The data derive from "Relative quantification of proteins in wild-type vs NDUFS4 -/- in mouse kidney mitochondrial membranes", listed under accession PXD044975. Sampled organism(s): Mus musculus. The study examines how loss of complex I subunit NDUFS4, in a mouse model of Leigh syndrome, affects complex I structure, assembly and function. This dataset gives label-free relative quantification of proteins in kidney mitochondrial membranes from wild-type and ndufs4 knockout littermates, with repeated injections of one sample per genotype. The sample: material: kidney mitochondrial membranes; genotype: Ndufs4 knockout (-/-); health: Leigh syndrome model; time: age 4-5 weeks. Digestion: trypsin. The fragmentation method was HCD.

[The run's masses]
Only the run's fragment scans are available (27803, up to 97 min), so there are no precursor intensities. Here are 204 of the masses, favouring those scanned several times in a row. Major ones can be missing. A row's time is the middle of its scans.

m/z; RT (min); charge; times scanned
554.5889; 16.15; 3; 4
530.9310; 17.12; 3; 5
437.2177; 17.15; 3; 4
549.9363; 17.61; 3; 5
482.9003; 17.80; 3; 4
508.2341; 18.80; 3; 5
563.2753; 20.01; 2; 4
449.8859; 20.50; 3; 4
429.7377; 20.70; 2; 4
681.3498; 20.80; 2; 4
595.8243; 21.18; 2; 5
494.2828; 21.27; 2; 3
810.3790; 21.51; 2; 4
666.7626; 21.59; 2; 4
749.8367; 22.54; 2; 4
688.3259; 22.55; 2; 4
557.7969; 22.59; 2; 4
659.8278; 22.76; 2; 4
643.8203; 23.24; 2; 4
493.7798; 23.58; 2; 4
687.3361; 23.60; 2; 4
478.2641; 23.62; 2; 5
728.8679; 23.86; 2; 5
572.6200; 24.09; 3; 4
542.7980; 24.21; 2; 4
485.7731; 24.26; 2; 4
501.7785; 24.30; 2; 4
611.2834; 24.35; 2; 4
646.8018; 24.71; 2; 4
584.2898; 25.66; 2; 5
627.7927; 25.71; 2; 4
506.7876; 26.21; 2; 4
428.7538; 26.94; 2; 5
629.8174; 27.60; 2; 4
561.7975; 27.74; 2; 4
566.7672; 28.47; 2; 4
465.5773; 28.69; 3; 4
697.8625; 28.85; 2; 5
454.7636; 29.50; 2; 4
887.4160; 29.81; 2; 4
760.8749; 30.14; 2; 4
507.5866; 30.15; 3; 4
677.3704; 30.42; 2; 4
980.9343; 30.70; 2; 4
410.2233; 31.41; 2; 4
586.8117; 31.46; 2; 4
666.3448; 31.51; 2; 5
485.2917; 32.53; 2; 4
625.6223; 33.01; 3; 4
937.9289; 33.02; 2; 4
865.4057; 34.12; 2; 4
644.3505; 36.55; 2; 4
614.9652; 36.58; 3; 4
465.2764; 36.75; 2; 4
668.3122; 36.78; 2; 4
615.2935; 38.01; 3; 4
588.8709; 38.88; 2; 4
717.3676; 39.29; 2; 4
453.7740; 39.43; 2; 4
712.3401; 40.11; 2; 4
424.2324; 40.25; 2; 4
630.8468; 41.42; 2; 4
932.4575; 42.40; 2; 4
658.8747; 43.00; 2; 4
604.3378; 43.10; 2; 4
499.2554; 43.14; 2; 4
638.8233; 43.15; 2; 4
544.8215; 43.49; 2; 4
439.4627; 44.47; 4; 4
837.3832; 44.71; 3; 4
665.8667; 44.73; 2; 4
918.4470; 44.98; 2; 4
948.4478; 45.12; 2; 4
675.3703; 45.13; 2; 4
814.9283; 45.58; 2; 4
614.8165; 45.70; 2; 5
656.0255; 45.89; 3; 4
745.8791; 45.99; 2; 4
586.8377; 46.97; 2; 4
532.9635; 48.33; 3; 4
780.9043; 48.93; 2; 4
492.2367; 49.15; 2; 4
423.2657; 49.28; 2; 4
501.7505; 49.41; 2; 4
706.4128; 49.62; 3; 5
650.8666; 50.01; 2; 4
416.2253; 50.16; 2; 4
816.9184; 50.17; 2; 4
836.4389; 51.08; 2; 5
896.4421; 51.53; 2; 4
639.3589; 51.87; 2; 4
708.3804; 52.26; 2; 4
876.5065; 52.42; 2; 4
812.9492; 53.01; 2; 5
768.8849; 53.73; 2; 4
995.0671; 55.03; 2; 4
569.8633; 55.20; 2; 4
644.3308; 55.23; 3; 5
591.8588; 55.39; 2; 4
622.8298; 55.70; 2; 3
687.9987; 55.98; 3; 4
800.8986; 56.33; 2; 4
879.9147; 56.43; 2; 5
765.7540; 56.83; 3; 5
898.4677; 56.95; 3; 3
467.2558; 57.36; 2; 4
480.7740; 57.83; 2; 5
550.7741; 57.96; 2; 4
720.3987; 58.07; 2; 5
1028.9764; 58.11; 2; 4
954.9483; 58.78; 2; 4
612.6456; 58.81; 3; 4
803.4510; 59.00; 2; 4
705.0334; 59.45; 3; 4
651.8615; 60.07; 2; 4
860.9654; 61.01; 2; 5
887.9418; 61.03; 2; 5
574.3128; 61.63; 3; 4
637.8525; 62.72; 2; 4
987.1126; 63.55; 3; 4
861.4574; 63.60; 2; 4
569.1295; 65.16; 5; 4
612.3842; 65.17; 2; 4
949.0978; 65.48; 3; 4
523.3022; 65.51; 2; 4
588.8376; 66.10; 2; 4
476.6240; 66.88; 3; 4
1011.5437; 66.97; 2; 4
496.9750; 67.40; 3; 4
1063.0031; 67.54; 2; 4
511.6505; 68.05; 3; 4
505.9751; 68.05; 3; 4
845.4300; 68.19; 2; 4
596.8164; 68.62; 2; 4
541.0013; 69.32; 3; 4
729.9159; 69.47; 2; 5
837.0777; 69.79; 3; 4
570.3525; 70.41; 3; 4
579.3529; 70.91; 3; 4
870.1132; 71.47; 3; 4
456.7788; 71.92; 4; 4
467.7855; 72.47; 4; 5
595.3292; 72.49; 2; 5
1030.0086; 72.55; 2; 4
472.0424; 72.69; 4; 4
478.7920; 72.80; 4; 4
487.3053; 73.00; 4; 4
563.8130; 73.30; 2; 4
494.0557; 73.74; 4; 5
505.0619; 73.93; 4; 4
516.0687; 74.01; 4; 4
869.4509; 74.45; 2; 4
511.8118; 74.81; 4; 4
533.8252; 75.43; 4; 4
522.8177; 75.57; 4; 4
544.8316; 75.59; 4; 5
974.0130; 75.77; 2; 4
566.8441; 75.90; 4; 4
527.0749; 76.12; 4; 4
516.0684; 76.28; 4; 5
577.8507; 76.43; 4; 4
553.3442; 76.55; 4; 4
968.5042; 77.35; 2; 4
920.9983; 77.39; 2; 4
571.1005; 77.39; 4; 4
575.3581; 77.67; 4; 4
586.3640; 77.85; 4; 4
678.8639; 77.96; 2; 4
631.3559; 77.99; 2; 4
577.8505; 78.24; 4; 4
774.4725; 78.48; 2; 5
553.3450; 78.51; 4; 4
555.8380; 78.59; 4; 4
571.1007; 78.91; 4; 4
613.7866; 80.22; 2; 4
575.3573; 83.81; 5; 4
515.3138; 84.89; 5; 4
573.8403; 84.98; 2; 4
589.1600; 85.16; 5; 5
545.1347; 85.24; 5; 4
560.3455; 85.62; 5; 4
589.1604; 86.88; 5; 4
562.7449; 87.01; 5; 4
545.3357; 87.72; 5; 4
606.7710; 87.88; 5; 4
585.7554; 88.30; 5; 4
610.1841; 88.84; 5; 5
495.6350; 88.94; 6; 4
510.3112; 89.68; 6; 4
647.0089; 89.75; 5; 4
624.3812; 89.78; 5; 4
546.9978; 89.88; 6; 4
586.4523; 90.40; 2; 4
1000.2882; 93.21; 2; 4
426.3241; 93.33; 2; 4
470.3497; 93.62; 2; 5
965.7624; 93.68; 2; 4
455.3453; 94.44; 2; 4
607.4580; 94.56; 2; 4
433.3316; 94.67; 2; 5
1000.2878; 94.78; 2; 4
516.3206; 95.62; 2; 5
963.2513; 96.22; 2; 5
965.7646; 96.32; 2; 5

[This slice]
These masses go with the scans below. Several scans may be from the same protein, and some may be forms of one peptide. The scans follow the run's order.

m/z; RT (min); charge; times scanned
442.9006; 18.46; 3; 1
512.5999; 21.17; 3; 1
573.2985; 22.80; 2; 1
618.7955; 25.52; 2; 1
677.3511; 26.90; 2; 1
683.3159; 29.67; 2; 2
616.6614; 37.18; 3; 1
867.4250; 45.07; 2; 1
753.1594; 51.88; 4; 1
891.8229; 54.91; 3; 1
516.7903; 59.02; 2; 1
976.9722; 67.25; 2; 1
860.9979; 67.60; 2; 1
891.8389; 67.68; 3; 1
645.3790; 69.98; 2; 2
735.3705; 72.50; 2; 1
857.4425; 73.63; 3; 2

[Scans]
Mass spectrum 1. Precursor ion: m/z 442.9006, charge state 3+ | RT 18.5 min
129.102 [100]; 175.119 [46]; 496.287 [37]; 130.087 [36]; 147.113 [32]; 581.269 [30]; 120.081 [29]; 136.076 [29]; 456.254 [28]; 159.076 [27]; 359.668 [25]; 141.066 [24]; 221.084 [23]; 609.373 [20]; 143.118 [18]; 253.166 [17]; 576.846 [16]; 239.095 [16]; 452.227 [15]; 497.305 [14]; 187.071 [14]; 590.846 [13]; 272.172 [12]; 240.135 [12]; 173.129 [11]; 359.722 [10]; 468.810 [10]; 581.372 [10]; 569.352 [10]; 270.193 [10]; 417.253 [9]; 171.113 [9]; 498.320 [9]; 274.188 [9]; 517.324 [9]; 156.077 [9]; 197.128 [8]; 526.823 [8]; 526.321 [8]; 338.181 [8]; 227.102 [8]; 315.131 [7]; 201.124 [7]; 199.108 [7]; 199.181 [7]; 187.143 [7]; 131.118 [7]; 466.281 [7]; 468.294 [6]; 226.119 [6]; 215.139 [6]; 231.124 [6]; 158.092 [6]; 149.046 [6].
Candidate sequences:
  IRPEIHENYR, high
Protein: V-type proton ATPase subunit G 1 (Atp6v1g1, Q9CR51)
Peaks accounted for: {"y1": 175.119, "b4": 496.287, "y4": 581.269, "imm Y": 136.076, "y5++": 359.668, "b5": 609.373, "b2-NH3": 253.166, "y3": 452.227, "b4-NH3++": 240.135, "b2": 270.193, "y2": 338.181, "a4": 468.294, "y1-NH3": 158.092}

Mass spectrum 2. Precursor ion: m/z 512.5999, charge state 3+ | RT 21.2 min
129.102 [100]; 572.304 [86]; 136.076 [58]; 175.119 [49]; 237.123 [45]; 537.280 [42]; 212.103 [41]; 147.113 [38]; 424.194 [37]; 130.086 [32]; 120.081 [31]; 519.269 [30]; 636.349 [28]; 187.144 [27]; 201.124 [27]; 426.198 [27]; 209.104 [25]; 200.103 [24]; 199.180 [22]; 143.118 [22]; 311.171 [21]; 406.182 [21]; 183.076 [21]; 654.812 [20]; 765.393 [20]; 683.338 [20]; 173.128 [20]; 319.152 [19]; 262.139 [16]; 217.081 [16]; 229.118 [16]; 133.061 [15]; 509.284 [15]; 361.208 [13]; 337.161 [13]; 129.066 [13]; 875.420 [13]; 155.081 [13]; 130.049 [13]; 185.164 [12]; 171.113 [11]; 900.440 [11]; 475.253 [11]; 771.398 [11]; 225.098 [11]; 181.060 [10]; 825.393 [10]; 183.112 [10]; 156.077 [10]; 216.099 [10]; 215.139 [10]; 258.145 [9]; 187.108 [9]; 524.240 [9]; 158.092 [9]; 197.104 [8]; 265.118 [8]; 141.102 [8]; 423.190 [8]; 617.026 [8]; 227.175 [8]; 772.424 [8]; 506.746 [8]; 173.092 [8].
Candidate sequences:
  HAQSLVEAQPNVDK, high
Protein: 2-oxoglutarate dehydrogenase complex component E1 (Ogdh, Q60597)
Peaks accounted for: {"y1-H2O": 129.102, "y5": 572.304, "b5": 537.280, "y1": 147.113, "b4": 424.194, "y1-NH3": 130.086, "b5-H2O": 519.269, "b6": 636.349, "int EAQP": 426.198, "b2": 209.104, "int PNV": 311.171, "b4-H2O": 406.182, "b7": 765.393, "y6-NH3": 683.338, "b3-H2O": 319.152, "y2": 262.139, "a5": 509.284, "y3": 361.208, "b3": 337.161, "y8": 900.440, "y4": 475.253, "y7": 771.398}

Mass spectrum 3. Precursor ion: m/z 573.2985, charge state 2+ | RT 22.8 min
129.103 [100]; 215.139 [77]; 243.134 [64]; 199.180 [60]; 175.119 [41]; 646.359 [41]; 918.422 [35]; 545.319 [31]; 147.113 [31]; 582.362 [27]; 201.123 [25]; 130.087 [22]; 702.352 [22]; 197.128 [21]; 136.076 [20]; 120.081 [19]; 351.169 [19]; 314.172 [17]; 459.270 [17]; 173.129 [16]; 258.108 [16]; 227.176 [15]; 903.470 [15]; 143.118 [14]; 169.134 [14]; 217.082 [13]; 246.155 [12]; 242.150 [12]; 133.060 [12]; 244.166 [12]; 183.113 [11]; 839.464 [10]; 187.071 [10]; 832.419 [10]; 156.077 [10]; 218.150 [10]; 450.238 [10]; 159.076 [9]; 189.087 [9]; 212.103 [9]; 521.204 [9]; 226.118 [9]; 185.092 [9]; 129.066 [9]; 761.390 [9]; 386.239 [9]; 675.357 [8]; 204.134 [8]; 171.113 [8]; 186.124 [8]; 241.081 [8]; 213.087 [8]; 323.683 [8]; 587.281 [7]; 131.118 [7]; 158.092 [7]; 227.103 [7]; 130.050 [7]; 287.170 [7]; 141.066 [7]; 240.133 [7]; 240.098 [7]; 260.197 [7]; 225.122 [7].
Candidate sequences:
  LEAADPVVM[+15.9949]GK, high
Protein: 2-oxoglutarate dehydrogenase complex component E1 (Ogdh, Q60597)
Peaks accounted for: {"y1-H2O": 129.103, "a2": 215.139, "b2": 243.134, "y6": 646.359, "y1": 147.113, "y6-CH4SO": 582.362, "y1-NH3": 130.087, "y3": 351.169, "b3": 314.172, "int AAD": 258.108, "y9-CH4SO": 839.464, "y8": 832.419, "y4": 450.238, "y7": 761.390, "y4-CH4SO": 386.239, "y2": 204.134, "y2-H2O": 186.124, "y6++": 323.683, "y3-CH4SO": 287.170, "b2-H2O": 225.122}

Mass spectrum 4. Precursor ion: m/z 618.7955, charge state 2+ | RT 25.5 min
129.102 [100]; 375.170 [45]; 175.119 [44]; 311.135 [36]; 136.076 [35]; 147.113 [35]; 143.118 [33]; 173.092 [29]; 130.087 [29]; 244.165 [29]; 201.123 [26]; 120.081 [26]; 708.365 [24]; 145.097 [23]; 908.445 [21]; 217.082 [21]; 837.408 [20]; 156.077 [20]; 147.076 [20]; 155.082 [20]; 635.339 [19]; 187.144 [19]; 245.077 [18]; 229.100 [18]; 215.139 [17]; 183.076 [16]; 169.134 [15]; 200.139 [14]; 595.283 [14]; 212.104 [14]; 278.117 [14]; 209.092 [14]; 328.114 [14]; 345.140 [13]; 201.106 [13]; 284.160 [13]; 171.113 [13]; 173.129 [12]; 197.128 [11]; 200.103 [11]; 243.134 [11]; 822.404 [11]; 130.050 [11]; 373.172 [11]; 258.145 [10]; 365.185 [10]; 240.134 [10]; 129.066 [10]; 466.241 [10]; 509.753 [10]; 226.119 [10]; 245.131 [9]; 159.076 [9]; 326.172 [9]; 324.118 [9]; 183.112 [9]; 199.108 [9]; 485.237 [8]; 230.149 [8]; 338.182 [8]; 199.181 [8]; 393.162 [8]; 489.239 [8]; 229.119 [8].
Candidate sequences:
  EAQAEIEQYR, high
Protein: V-type proton ATPase subunit G 1 (Atp6v1g1, Q9CR51)
Peaks accounted for: {"y1": 175.119, "b3-H2O": 311.135, "imm Y": 136.076, "a2": 173.092, "y5": 708.365, "y7": 908.445, "y6": 837.408, "b2-H2O": 183.076, "y4": 595.283, "y3": 466.241, "y8-H2O++": 509.753, "y2": 338.182}

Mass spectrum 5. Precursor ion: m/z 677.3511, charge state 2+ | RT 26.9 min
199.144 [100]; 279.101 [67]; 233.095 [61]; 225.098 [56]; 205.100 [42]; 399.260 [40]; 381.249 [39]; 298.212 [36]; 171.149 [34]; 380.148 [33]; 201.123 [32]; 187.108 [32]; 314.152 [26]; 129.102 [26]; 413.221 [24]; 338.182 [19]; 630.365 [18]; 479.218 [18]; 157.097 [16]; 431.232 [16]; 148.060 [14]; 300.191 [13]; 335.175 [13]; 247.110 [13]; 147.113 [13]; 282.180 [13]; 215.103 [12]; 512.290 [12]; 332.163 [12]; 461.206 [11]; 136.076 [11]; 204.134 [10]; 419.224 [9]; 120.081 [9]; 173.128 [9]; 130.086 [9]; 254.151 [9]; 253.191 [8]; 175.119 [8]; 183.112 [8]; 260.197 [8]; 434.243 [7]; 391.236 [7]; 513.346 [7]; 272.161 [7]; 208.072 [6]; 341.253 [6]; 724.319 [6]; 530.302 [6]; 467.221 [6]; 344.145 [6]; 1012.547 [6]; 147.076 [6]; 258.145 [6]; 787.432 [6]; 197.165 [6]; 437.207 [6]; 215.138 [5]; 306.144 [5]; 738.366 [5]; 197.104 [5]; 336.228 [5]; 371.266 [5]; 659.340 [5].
Candidate sequences:
  SHLEAADPVVMGK, fairly high
Protein: 2-oxoglutarate dehydrogenase complex component E1 (Ogdh, Q60597)
Peaks accounted for: {"b2": 225.098, "y2-NH3": 187.108, "y1-H2O": 129.102, "b3": 338.182, "y6": 630.365, "y3": 335.175, "y1": 147.113, "y2": 204.134, "y1-NH3": 130.086, "y4": 434.243, "b7": 724.319, "b4": 467.221, "a2": 197.104}

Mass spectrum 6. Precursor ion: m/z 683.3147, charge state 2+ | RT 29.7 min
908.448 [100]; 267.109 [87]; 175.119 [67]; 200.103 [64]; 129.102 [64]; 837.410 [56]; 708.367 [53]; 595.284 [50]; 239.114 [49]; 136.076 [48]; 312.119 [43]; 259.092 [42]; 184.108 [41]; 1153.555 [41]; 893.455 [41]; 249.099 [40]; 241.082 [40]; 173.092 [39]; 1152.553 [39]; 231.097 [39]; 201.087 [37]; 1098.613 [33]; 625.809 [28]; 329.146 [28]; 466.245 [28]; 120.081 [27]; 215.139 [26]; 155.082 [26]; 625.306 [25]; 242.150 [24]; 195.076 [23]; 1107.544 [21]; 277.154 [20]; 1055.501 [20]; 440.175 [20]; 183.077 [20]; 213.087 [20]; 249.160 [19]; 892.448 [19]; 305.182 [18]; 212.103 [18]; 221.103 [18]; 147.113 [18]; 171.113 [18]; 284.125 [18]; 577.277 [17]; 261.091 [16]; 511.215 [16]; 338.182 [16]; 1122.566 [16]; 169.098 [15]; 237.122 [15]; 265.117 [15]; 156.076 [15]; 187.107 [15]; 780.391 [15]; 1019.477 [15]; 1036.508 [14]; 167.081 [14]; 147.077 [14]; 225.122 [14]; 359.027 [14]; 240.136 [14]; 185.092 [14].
Compared with scan 4, this peptide measures about 129.04 Da heavier. Shared peaks include scan 4's y1, y2, y3, y4, y5, y6 and y7.
Candidate sequences:
  EEAQAEIEQYR, high
Protein: V-type proton ATPase subunit G 1 (Atp6v1g1, Q9CR51)
Peaks accounted for: {"y7": 908.448, "y1": 175.119, "y6": 837.410, "y5": 708.367, "y4": 595.284, "imm Y": 136.076, "b3-H2O": 312.119, "b2": 259.092, "b2-H2O": 241.082, "a2": 231.097, "int EAQ": 329.146, "y3": 466.245, "y9": 1107.544, "b4-H2O": 440.175, "y4-H2O": 577.277, "b5-H2O": 511.215, "y2": 338.182, "y8-NH3": 1019.477, "y8": 1036.508}

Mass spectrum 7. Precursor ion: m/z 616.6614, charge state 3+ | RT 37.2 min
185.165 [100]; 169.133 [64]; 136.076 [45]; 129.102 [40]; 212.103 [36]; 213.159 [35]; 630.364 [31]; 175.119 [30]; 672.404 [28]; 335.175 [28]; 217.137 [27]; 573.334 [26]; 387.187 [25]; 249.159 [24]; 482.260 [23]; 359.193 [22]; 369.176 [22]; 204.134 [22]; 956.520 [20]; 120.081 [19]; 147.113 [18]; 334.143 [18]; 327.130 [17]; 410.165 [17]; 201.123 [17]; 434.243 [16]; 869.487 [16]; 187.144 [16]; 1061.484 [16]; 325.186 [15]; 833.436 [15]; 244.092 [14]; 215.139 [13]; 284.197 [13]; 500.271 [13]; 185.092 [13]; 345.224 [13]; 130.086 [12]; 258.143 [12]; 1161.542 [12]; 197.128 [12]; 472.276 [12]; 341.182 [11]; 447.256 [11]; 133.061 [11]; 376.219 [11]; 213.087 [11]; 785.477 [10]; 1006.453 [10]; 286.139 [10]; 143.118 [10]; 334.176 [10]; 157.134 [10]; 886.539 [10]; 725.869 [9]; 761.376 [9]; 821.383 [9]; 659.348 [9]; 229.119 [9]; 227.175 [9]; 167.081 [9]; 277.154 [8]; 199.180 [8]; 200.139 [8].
Against scan 5, the neutral mass is about 494.27 Da heavier. Recurring here: scan 5's y1, y2, y3, y4 and y6.
Candidate sequences:
  LVANPSHLEAADPVVMGK, fairly high
Protein: 2-oxoglutarate dehydrogenase complex component E1 (Ogdh, Q60597)
Peaks accounted for: {"a2": 185.165, "y1-H2O": 129.102, "b2": 213.159, "y6": 630.364, "y3": 335.175, "y2": 204.134, "y1": 147.113, "y4": 434.243, "b3": 284.197, "y1-NH3": 130.086, "y14++": 725.869}

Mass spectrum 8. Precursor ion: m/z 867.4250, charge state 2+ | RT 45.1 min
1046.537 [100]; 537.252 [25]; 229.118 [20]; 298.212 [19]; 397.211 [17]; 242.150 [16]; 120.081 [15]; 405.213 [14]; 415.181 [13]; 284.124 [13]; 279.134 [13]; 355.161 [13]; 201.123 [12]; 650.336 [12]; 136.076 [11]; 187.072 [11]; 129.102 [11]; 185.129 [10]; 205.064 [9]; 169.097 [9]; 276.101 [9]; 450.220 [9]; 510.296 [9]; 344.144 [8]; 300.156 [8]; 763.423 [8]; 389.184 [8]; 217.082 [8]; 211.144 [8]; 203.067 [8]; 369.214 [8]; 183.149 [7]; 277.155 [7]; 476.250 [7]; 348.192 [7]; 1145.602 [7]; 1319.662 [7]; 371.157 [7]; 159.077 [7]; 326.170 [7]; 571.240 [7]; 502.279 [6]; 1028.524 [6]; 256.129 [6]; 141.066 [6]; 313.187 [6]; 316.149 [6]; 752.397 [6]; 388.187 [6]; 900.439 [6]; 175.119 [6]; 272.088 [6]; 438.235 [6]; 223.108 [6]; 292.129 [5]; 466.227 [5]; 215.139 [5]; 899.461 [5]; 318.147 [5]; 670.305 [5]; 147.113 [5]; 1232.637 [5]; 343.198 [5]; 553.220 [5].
Candidate sequences:
  ADLDSSVPADIISSTDK, high
Protein: 2-oxoglutarate dehydrogenase complex component E1 (Ogdh, Q60597)
Peaks accounted for: {"y10": 1046.537, "y5": 537.252, "int PADI": 397.211, "b4": 415.181, "int PAD": 284.124, "y6": 650.336, "b2": 187.072, "y1-H2O": 129.102, "y4": 450.220, "int PADII": 510.296, "int DLD": 344.144, "b3": 300.156, "y7": 763.423, "y11": 1145.602, "y13": 1319.662, "a2": 159.077, "b6-H2O": 571.240, "y10-H2O": 1028.524, "int LDS": 316.149, "b7-H2O": 670.305, "y1": 147.113, "y12": 1232.637}

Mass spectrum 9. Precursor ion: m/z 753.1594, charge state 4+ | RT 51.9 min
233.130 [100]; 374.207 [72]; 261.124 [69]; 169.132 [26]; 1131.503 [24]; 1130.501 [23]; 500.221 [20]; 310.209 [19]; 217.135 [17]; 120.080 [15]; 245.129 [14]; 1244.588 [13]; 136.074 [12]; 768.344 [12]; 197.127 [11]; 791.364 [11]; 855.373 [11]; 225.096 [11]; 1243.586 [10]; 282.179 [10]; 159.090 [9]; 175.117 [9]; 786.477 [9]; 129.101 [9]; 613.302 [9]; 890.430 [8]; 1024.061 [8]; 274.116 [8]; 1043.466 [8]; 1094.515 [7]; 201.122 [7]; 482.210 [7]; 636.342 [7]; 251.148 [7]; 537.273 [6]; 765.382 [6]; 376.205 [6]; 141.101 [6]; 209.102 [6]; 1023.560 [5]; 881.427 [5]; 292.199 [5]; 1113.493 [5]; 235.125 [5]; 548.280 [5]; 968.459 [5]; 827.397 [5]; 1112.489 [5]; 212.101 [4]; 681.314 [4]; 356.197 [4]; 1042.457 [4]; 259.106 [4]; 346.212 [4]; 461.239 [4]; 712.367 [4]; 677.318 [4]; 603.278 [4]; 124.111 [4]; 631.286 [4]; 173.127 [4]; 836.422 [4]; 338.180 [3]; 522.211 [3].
Against scan 2, this peptide measures about 1473.83 Da heavier. Shared peaks include scan 2's b2, b5, b6 and b7.
Candidate sequences:
  HAQSLVEAQPNVDKLVEDHLAVQSLIR, fairly high
Protein: 2-oxoglutarate dehydrogenase complex component E1 (Ogdh, Q60597)
Peaks accounted for: {"y1": 175.117, "y7": 786.477, "y18++ 13C": 1024.061, "b6": 636.342, "b5": 537.273, "b7": 765.382, "b2": 209.102, "y18++": 1023.560, "y9+++": 346.212, "b8": 836.422}

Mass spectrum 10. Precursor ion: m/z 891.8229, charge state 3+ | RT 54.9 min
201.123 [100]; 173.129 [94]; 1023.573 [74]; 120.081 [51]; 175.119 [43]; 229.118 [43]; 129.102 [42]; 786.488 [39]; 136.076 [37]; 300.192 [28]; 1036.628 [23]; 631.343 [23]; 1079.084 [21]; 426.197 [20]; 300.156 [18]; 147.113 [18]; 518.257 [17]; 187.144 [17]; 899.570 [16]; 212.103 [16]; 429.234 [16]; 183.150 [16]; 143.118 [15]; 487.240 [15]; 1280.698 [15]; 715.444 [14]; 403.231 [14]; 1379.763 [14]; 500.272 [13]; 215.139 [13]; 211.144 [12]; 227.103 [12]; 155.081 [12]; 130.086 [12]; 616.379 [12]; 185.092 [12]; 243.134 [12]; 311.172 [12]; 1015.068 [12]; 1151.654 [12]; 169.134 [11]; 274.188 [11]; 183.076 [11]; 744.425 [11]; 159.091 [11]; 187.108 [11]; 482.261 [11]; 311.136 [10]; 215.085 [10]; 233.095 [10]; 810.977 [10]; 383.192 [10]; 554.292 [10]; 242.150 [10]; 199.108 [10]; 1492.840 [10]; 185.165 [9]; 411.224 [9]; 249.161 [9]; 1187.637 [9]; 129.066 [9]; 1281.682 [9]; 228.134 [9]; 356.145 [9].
Compared with scan 9, this peptide measures about 336.16 Da lighter. The peaks in common include that scan's y1, y7 and y18++. Shifted by that mass: that scan's b8 to 500.272 (b5 here).
Candidate sequences:
  SLVEAQPNVDKLVEDHLAVQSLIR, high
Protein: 2-oxoglutarate dehydrogenase complex component E1 (Ogdh, Q60597)
Peaks accounted for: {"b2": 201.123, "a2": 173.129, "y18++": 1023.573, "y1": 175.119, "int VE": 229.118, "y7": 786.488, "b3": 300.192, "y9": 1036.628, "y19-NH3++": 1079.084, "int EAQP": 426.197, "int VEA": 300.156, "y8": 899.570, "int PN": 212.103, "b4": 429.234, "y11": 1280.698, "y6": 715.444, "y12": 1379.763, "b5": 500.272, "y5": 616.379, "int PNV": 311.172, "y18-NH3++": 1015.068, "y10": 1151.654, "b5-H2O": 482.261, "y14++": 810.977, "int PNVDK": 554.292, "y13": 1492.840, "b4-H2O": 411.224, "y21++": 1187.637, "int VQ": 228.134}

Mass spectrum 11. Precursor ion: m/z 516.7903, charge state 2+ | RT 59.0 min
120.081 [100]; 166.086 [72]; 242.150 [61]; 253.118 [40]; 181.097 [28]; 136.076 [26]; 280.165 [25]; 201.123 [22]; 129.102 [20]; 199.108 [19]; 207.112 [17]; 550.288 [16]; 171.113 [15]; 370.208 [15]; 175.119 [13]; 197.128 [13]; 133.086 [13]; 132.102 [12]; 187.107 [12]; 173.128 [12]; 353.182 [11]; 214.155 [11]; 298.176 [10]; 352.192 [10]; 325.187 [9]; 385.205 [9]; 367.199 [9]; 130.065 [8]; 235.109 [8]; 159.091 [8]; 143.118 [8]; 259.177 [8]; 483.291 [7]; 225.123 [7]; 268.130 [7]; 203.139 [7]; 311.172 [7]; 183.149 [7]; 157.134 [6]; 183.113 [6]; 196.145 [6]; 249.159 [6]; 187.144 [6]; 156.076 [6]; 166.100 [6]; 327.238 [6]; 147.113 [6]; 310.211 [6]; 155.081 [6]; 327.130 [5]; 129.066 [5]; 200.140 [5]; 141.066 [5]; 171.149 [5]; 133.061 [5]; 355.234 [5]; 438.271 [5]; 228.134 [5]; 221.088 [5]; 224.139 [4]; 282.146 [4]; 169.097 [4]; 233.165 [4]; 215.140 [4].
Candidate sequences:
  GAIQIPTVSF, high
Protein: N-fatty-acyl-amino acid synthase/hydrolase PM20D1 (Pm20d1, Q8C165)
Peaks accounted for: {"imm F": 120.081, "y1": 166.086, "b3": 242.150, "y2": 253.118, "int PT-H2O": 181.097, "int PTV-H2O": 280.165, "int TV": 201.123, "int PT": 199.108, "y5": 550.288, "int PT-CO": 171.113, "b4": 370.208, "int VS": 187.107, "int TV-CO": 173.128, "b4-NH3": 353.182, "a3": 214.155, "int PTV": 298.176, "int PTVS": 385.205, "y2-H2O": 235.109, "b5": 483.291, "int TV-H2O": 183.113, "b2": 129.066, "int IQI": 355.234, "b3-H2O": 224.139, "int VS-H2O": 169.097}

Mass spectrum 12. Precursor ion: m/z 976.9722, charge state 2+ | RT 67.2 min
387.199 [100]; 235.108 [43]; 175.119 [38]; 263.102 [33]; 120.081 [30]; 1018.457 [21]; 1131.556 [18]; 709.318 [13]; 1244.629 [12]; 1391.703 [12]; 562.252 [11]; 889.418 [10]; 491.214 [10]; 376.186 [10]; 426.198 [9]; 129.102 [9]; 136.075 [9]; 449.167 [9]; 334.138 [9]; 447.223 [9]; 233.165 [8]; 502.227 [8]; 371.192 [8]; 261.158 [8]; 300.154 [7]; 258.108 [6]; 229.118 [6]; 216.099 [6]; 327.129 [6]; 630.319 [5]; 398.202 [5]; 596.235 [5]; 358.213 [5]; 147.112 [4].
Candidate sequences:
  DFIDAFLIEMQKDPDR, high
Protein: Cytochrome P450 2J5 (Cyp2j5, O54749)
Peaks accounted for: {"y3": 387.199, "a2": 235.108, "y1": 175.119, "b2": 263.102, "imm F": 120.081, "y8": 1018.457, "y9": 1131.556, "b6": 709.318, "y10": 1244.629, "y11": 1391.703, "b5": 562.252, "y7": 889.418, "b4": 491.214, "b3": 376.186, "int DAF": 334.138, "int FIDA": 447.223, "int FI-CO": 233.165, "y4": 502.227, "int FI": 261.158, "int IDA": 300.154, "int ID": 229.118, "y5": 630.319}

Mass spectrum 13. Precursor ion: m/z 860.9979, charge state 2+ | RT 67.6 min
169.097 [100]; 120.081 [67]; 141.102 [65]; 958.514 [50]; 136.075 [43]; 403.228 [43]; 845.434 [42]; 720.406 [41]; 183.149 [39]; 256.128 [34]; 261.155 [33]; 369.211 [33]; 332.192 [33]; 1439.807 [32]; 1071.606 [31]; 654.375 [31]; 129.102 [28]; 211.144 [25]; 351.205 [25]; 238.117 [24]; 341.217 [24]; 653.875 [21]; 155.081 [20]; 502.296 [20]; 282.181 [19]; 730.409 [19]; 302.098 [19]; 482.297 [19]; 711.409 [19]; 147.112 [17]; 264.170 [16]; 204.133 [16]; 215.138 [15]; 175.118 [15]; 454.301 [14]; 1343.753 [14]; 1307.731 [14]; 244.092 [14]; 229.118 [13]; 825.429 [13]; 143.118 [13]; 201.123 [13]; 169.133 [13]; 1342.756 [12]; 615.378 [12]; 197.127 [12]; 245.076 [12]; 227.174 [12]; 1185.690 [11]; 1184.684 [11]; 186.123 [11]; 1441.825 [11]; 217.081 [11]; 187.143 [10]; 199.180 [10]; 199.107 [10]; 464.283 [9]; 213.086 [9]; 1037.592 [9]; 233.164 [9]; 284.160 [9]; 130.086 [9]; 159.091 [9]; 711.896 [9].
Candidate sequences:
  APLPGTLLLDDIVAAGGK, high
Protein: Medium-chain acyl-CoA ligase ACSF2, mitochondrial (Acsf2, Q8VCW8)
Peaks accounted for: {"b2": 169.097, "a2": 141.102, "y10": 958.514, "y5": 403.228, "y9": 845.434, "y15++": 720.406, "int PL-CO": 183.149, "int PGT": 256.128, "y3": 261.155, "int LPGT": 369.211, "y4": 332.192, "y15": 1439.807, "y11": 1071.606, "y1-H2O": 129.102, "int PL": 211.144, "int PGT-H2O": 238.117, "int PG": 155.081, "y6": 502.296, "b3": 282.181, "y8": 730.409, "int PGTLL": 482.297, "y1": 147.112, "b3-H2O": 264.170, "y2": 204.133, "int TL": 215.138, "y14 13C": 1343.753, "int LD": 229.118, "int LD-CO": 201.123, "y14": 1342.756, "y7": 615.378, "int TL-H2O": 197.127, "int LL": 227.174, "y12 13C": 1185.690, "y12": 1184.684, "y2-H2O": 186.123, "int TL-CO": 187.143, "int LL-CO": 199.180, "y1-NH3": 130.086, "y15-NH3++": 711.896}

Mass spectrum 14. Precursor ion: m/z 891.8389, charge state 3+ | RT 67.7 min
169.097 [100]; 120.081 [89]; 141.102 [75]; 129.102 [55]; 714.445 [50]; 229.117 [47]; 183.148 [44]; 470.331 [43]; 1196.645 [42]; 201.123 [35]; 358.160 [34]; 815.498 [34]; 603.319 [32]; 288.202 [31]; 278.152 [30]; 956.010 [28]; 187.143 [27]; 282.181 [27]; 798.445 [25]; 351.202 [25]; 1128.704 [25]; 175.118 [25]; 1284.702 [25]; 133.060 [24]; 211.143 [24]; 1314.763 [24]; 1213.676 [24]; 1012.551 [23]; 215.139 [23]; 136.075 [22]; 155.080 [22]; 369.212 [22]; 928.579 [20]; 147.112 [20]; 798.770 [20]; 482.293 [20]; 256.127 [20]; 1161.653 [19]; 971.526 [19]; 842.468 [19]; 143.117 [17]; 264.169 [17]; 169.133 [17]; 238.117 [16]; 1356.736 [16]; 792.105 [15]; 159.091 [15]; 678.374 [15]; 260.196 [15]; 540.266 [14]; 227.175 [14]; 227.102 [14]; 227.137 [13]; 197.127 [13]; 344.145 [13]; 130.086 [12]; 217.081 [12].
Compared with scan 13, the neutral mass is about 952.51 Da heavier. Recurring here: that scan's b2 and b3. Shifted by that mass, divided by the ion's charge: scan 13's y3 to 1213.676 (y11 here), y4 to 1284.702 (y12 here), y15++ to 1196.645 (y23++ here).
Candidate sequences:
  APLPGTLLLDDIVAAGGKEQNLAQLR, fairly high
Protein: Medium-chain acyl-CoA ligase ACSF2, mitochondrial (Acsf2, Q8VCW8)
Peaks accounted for: {"b2": 169.097, "a2": 141.102, "y23++": 1196.645, "y2": 288.202, "y18++": 956.010, "b3": 282.181, "y1": 175.118, "y12": 1284.702, "y11": 1213.676, "y19++": 1012.551, "int LPGT": 369.212, "int PGTLL": 482.293, "int PGT": 256.127, "y8": 971.526, "y7": 842.468, "b3-H2O": 264.169, "int PGT-H2O": 238.117, "y13++": 678.374, "int LDD": 344.145}

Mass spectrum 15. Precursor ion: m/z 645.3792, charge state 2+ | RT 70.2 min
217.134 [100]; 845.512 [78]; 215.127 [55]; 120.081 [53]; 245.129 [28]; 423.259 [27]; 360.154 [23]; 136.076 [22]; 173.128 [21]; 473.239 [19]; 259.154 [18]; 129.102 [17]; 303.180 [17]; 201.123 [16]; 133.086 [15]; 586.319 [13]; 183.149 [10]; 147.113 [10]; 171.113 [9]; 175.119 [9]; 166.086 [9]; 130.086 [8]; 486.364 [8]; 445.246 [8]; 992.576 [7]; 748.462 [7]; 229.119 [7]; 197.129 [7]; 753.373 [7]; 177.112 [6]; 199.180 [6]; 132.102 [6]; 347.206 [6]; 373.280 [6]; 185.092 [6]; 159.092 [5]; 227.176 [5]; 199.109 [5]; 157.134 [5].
Candidate sequences:
  LSPFPFDLLLK, high
Protein: 2-oxoglutarate dehydrogenase complex component E1 (Ogdh, Q60597)
Peaks accounted for: {"y7": 845.512, "imm F": 120.081, "y7++": 423.259, "int PFD": 360.154, "a2": 173.128, "int PFDL": 473.239, "y1-H2O": 129.102, "b2": 201.123, "int PFDLL": 586.319, "y1": 147.113, "y1-NH3": 130.086, "y4": 486.364, "b4": 445.246, "y8": 992.576, "y6": 748.462, "y3": 373.280}

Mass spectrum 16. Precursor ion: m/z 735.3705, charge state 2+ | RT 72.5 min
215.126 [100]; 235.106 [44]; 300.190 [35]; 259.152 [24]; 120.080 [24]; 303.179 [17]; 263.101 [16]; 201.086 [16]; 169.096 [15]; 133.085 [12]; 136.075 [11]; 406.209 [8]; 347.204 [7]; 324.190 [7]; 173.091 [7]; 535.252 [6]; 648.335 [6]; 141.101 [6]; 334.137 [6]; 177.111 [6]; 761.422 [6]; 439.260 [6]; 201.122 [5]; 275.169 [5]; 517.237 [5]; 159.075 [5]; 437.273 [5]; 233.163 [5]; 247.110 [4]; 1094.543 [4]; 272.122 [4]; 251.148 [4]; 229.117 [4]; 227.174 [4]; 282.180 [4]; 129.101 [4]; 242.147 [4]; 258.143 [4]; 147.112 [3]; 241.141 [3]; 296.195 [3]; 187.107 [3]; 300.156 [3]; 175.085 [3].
Against scan 12, this peptide measures about 483.20 Da lighter. Recurring here: that scan's b2. Moved by the same mass: that scan's y5 to 147.112 (y1 here), y7 to 406.209 (y3 here), y8 to 535.252 (y4 here), y10 to 761.422 (y6 here).
Candidate sequences:
  DFIDAFLIEMQK, high
Protein: Cytochrome P450 2J5 (Cyp2j5, O54749)
Peaks accounted for: {"a2": 235.106, "imm F": 120.080, "b2": 263.101, "y3": 406.209, "y4": 535.252, "y5": 648.335, "int DAF": 334.137, "y6": 761.422, "y2": 275.169, "y4-H2O": 517.237, "y9": 1094.543, "y1-H2O": 129.101, "y2-NH3": 258.143, "y1": 147.112}

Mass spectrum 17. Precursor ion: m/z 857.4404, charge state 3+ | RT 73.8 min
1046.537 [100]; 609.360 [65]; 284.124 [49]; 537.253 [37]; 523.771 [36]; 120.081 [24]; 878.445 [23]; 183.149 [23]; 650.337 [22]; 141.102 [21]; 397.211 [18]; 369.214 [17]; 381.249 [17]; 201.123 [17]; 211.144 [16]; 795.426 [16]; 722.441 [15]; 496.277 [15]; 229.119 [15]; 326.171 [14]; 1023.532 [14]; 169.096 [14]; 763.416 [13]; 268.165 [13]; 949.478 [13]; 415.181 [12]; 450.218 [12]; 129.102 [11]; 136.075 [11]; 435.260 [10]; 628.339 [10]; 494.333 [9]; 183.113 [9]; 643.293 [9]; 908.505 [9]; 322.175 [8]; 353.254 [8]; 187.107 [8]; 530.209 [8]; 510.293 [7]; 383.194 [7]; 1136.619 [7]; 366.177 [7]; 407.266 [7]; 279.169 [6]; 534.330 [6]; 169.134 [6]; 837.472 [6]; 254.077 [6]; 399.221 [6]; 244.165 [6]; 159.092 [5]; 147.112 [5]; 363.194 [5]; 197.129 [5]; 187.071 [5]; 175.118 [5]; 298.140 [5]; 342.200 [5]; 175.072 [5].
Compared with scan 8, the neutral mass is about 836.46 Da heavier. Recurring here: scan 8's y1, y4, y5, y6, y7 and y10. Moved by the same mass: that scan's b2 to 1023.532 (b10 here), b3 to 1136.619 (b11 here).
Candidate sequences:
  LDPLGILDADLDSSVPADIISSTDK, high
Protein: 2-oxoglutarate dehydrogenase complex component E1 (Ogdh, Q60597)
Peaks accounted for: {"y10": 1046.537, "b6": 609.360, "int PAD": 284.124, "y5": 537.253, "y10++": 523.771, "y8": 878.445, "int PL-CO": 183.149, "y6": 650.337, "int PA-CO": 141.102, "int PADI": 397.211, "int PLGI": 381.249, "a2": 201.123, "int PL": 211.144, "b7": 722.441, "b5": 496.277, "b2": 229.119, "b3": 326.171, "b10": 1023.532, "int PA": 169.096, "y7": 763.416, "int PLG": 268.165, "y9": 949.478, "int LDAD": 415.181, "y4": 450.218, "y1-H2O": 129.102, "int PLGIL": 494.333, "b9": 908.505, "int SV": 187.107, "int PADII": 510.293, "int DPLG": 383.194, "b11": 1136.619, "int VP-CO": 169.134, "b8": 837.472, "int GILD": 399.221, "y1": 147.112, "int VP": 197.129, "int DA": 187.071, "int ILD": 342.200, "int SS": 175.072}

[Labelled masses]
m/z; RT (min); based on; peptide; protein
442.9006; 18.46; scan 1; IRPEIHENYR; Atp6v1g1
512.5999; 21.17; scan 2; HAQSLVEAQPNVDK; Ogdh
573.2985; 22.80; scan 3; LEAADPVVM[+15.9949]GK; Ogdh
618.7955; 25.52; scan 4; EAQAEIEQYR; Atp6v1g1
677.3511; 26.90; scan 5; SHLEAADPVVMGK; Ogdh
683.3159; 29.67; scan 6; EEAQAEIEQYR; Atp6v1g1
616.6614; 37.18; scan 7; LVANPSHLEAADPVVMGK; Ogdh
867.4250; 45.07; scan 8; ADLDSSVPADIISSTDK; Ogdh
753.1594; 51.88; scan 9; HAQSLVEAQPNVDKLVEDHLAVQSLIR; Ogdh
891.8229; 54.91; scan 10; SLVEAQPNVDKLVEDHLAVQSLIR; Ogdh
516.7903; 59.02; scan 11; GAIQIPTVSF; Pm20d1
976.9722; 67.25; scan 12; DFIDAFLIEMQKDPDR; Cyp2j5
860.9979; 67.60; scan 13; APLPGTLLLDDIVAAGGK; Acsf2
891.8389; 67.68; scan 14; APLPGTLLLDDIVAAGGKEQNLAQLR; Acsf2
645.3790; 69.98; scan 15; LSPFPFDLLLK; Ogdh
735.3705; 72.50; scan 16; DFIDAFLIEMQK; Cyp2j5
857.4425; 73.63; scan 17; LDPLGILDADLDSSVPADIISSTDK; Ogdh

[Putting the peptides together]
- Scans 1, 4 and 6: 3 peptides of V-type proton ATPase subunit G 1 (Atp6v1g1, Q9CR51). These scans cover residues 38-48 and 106-115 of its 118 residues.
- Scans 2, 3, 5, 7, 8, 9, 10, 15 and 17: 9 peptides of 2-oxoglutarate dehydrogenase complex component E1 (Ogdh, Q60597). These scans cover residues 109-135, 147-171, 370-387 and 933-943 of its 1023 residues.
- Scans 12 and 16: 2 peptides of Cytochrome P450 2J5 (Cyp2j5, O54749). These scans cover residues 276-291 of its 501 residues.
- Scans 13 and 14: 2 peptides of Medium-chain acyl-CoA ligase ACSF2, mitochondrial (Acsf2, Q8VCW8). These scans cover residues 221-246 of its 615 residues.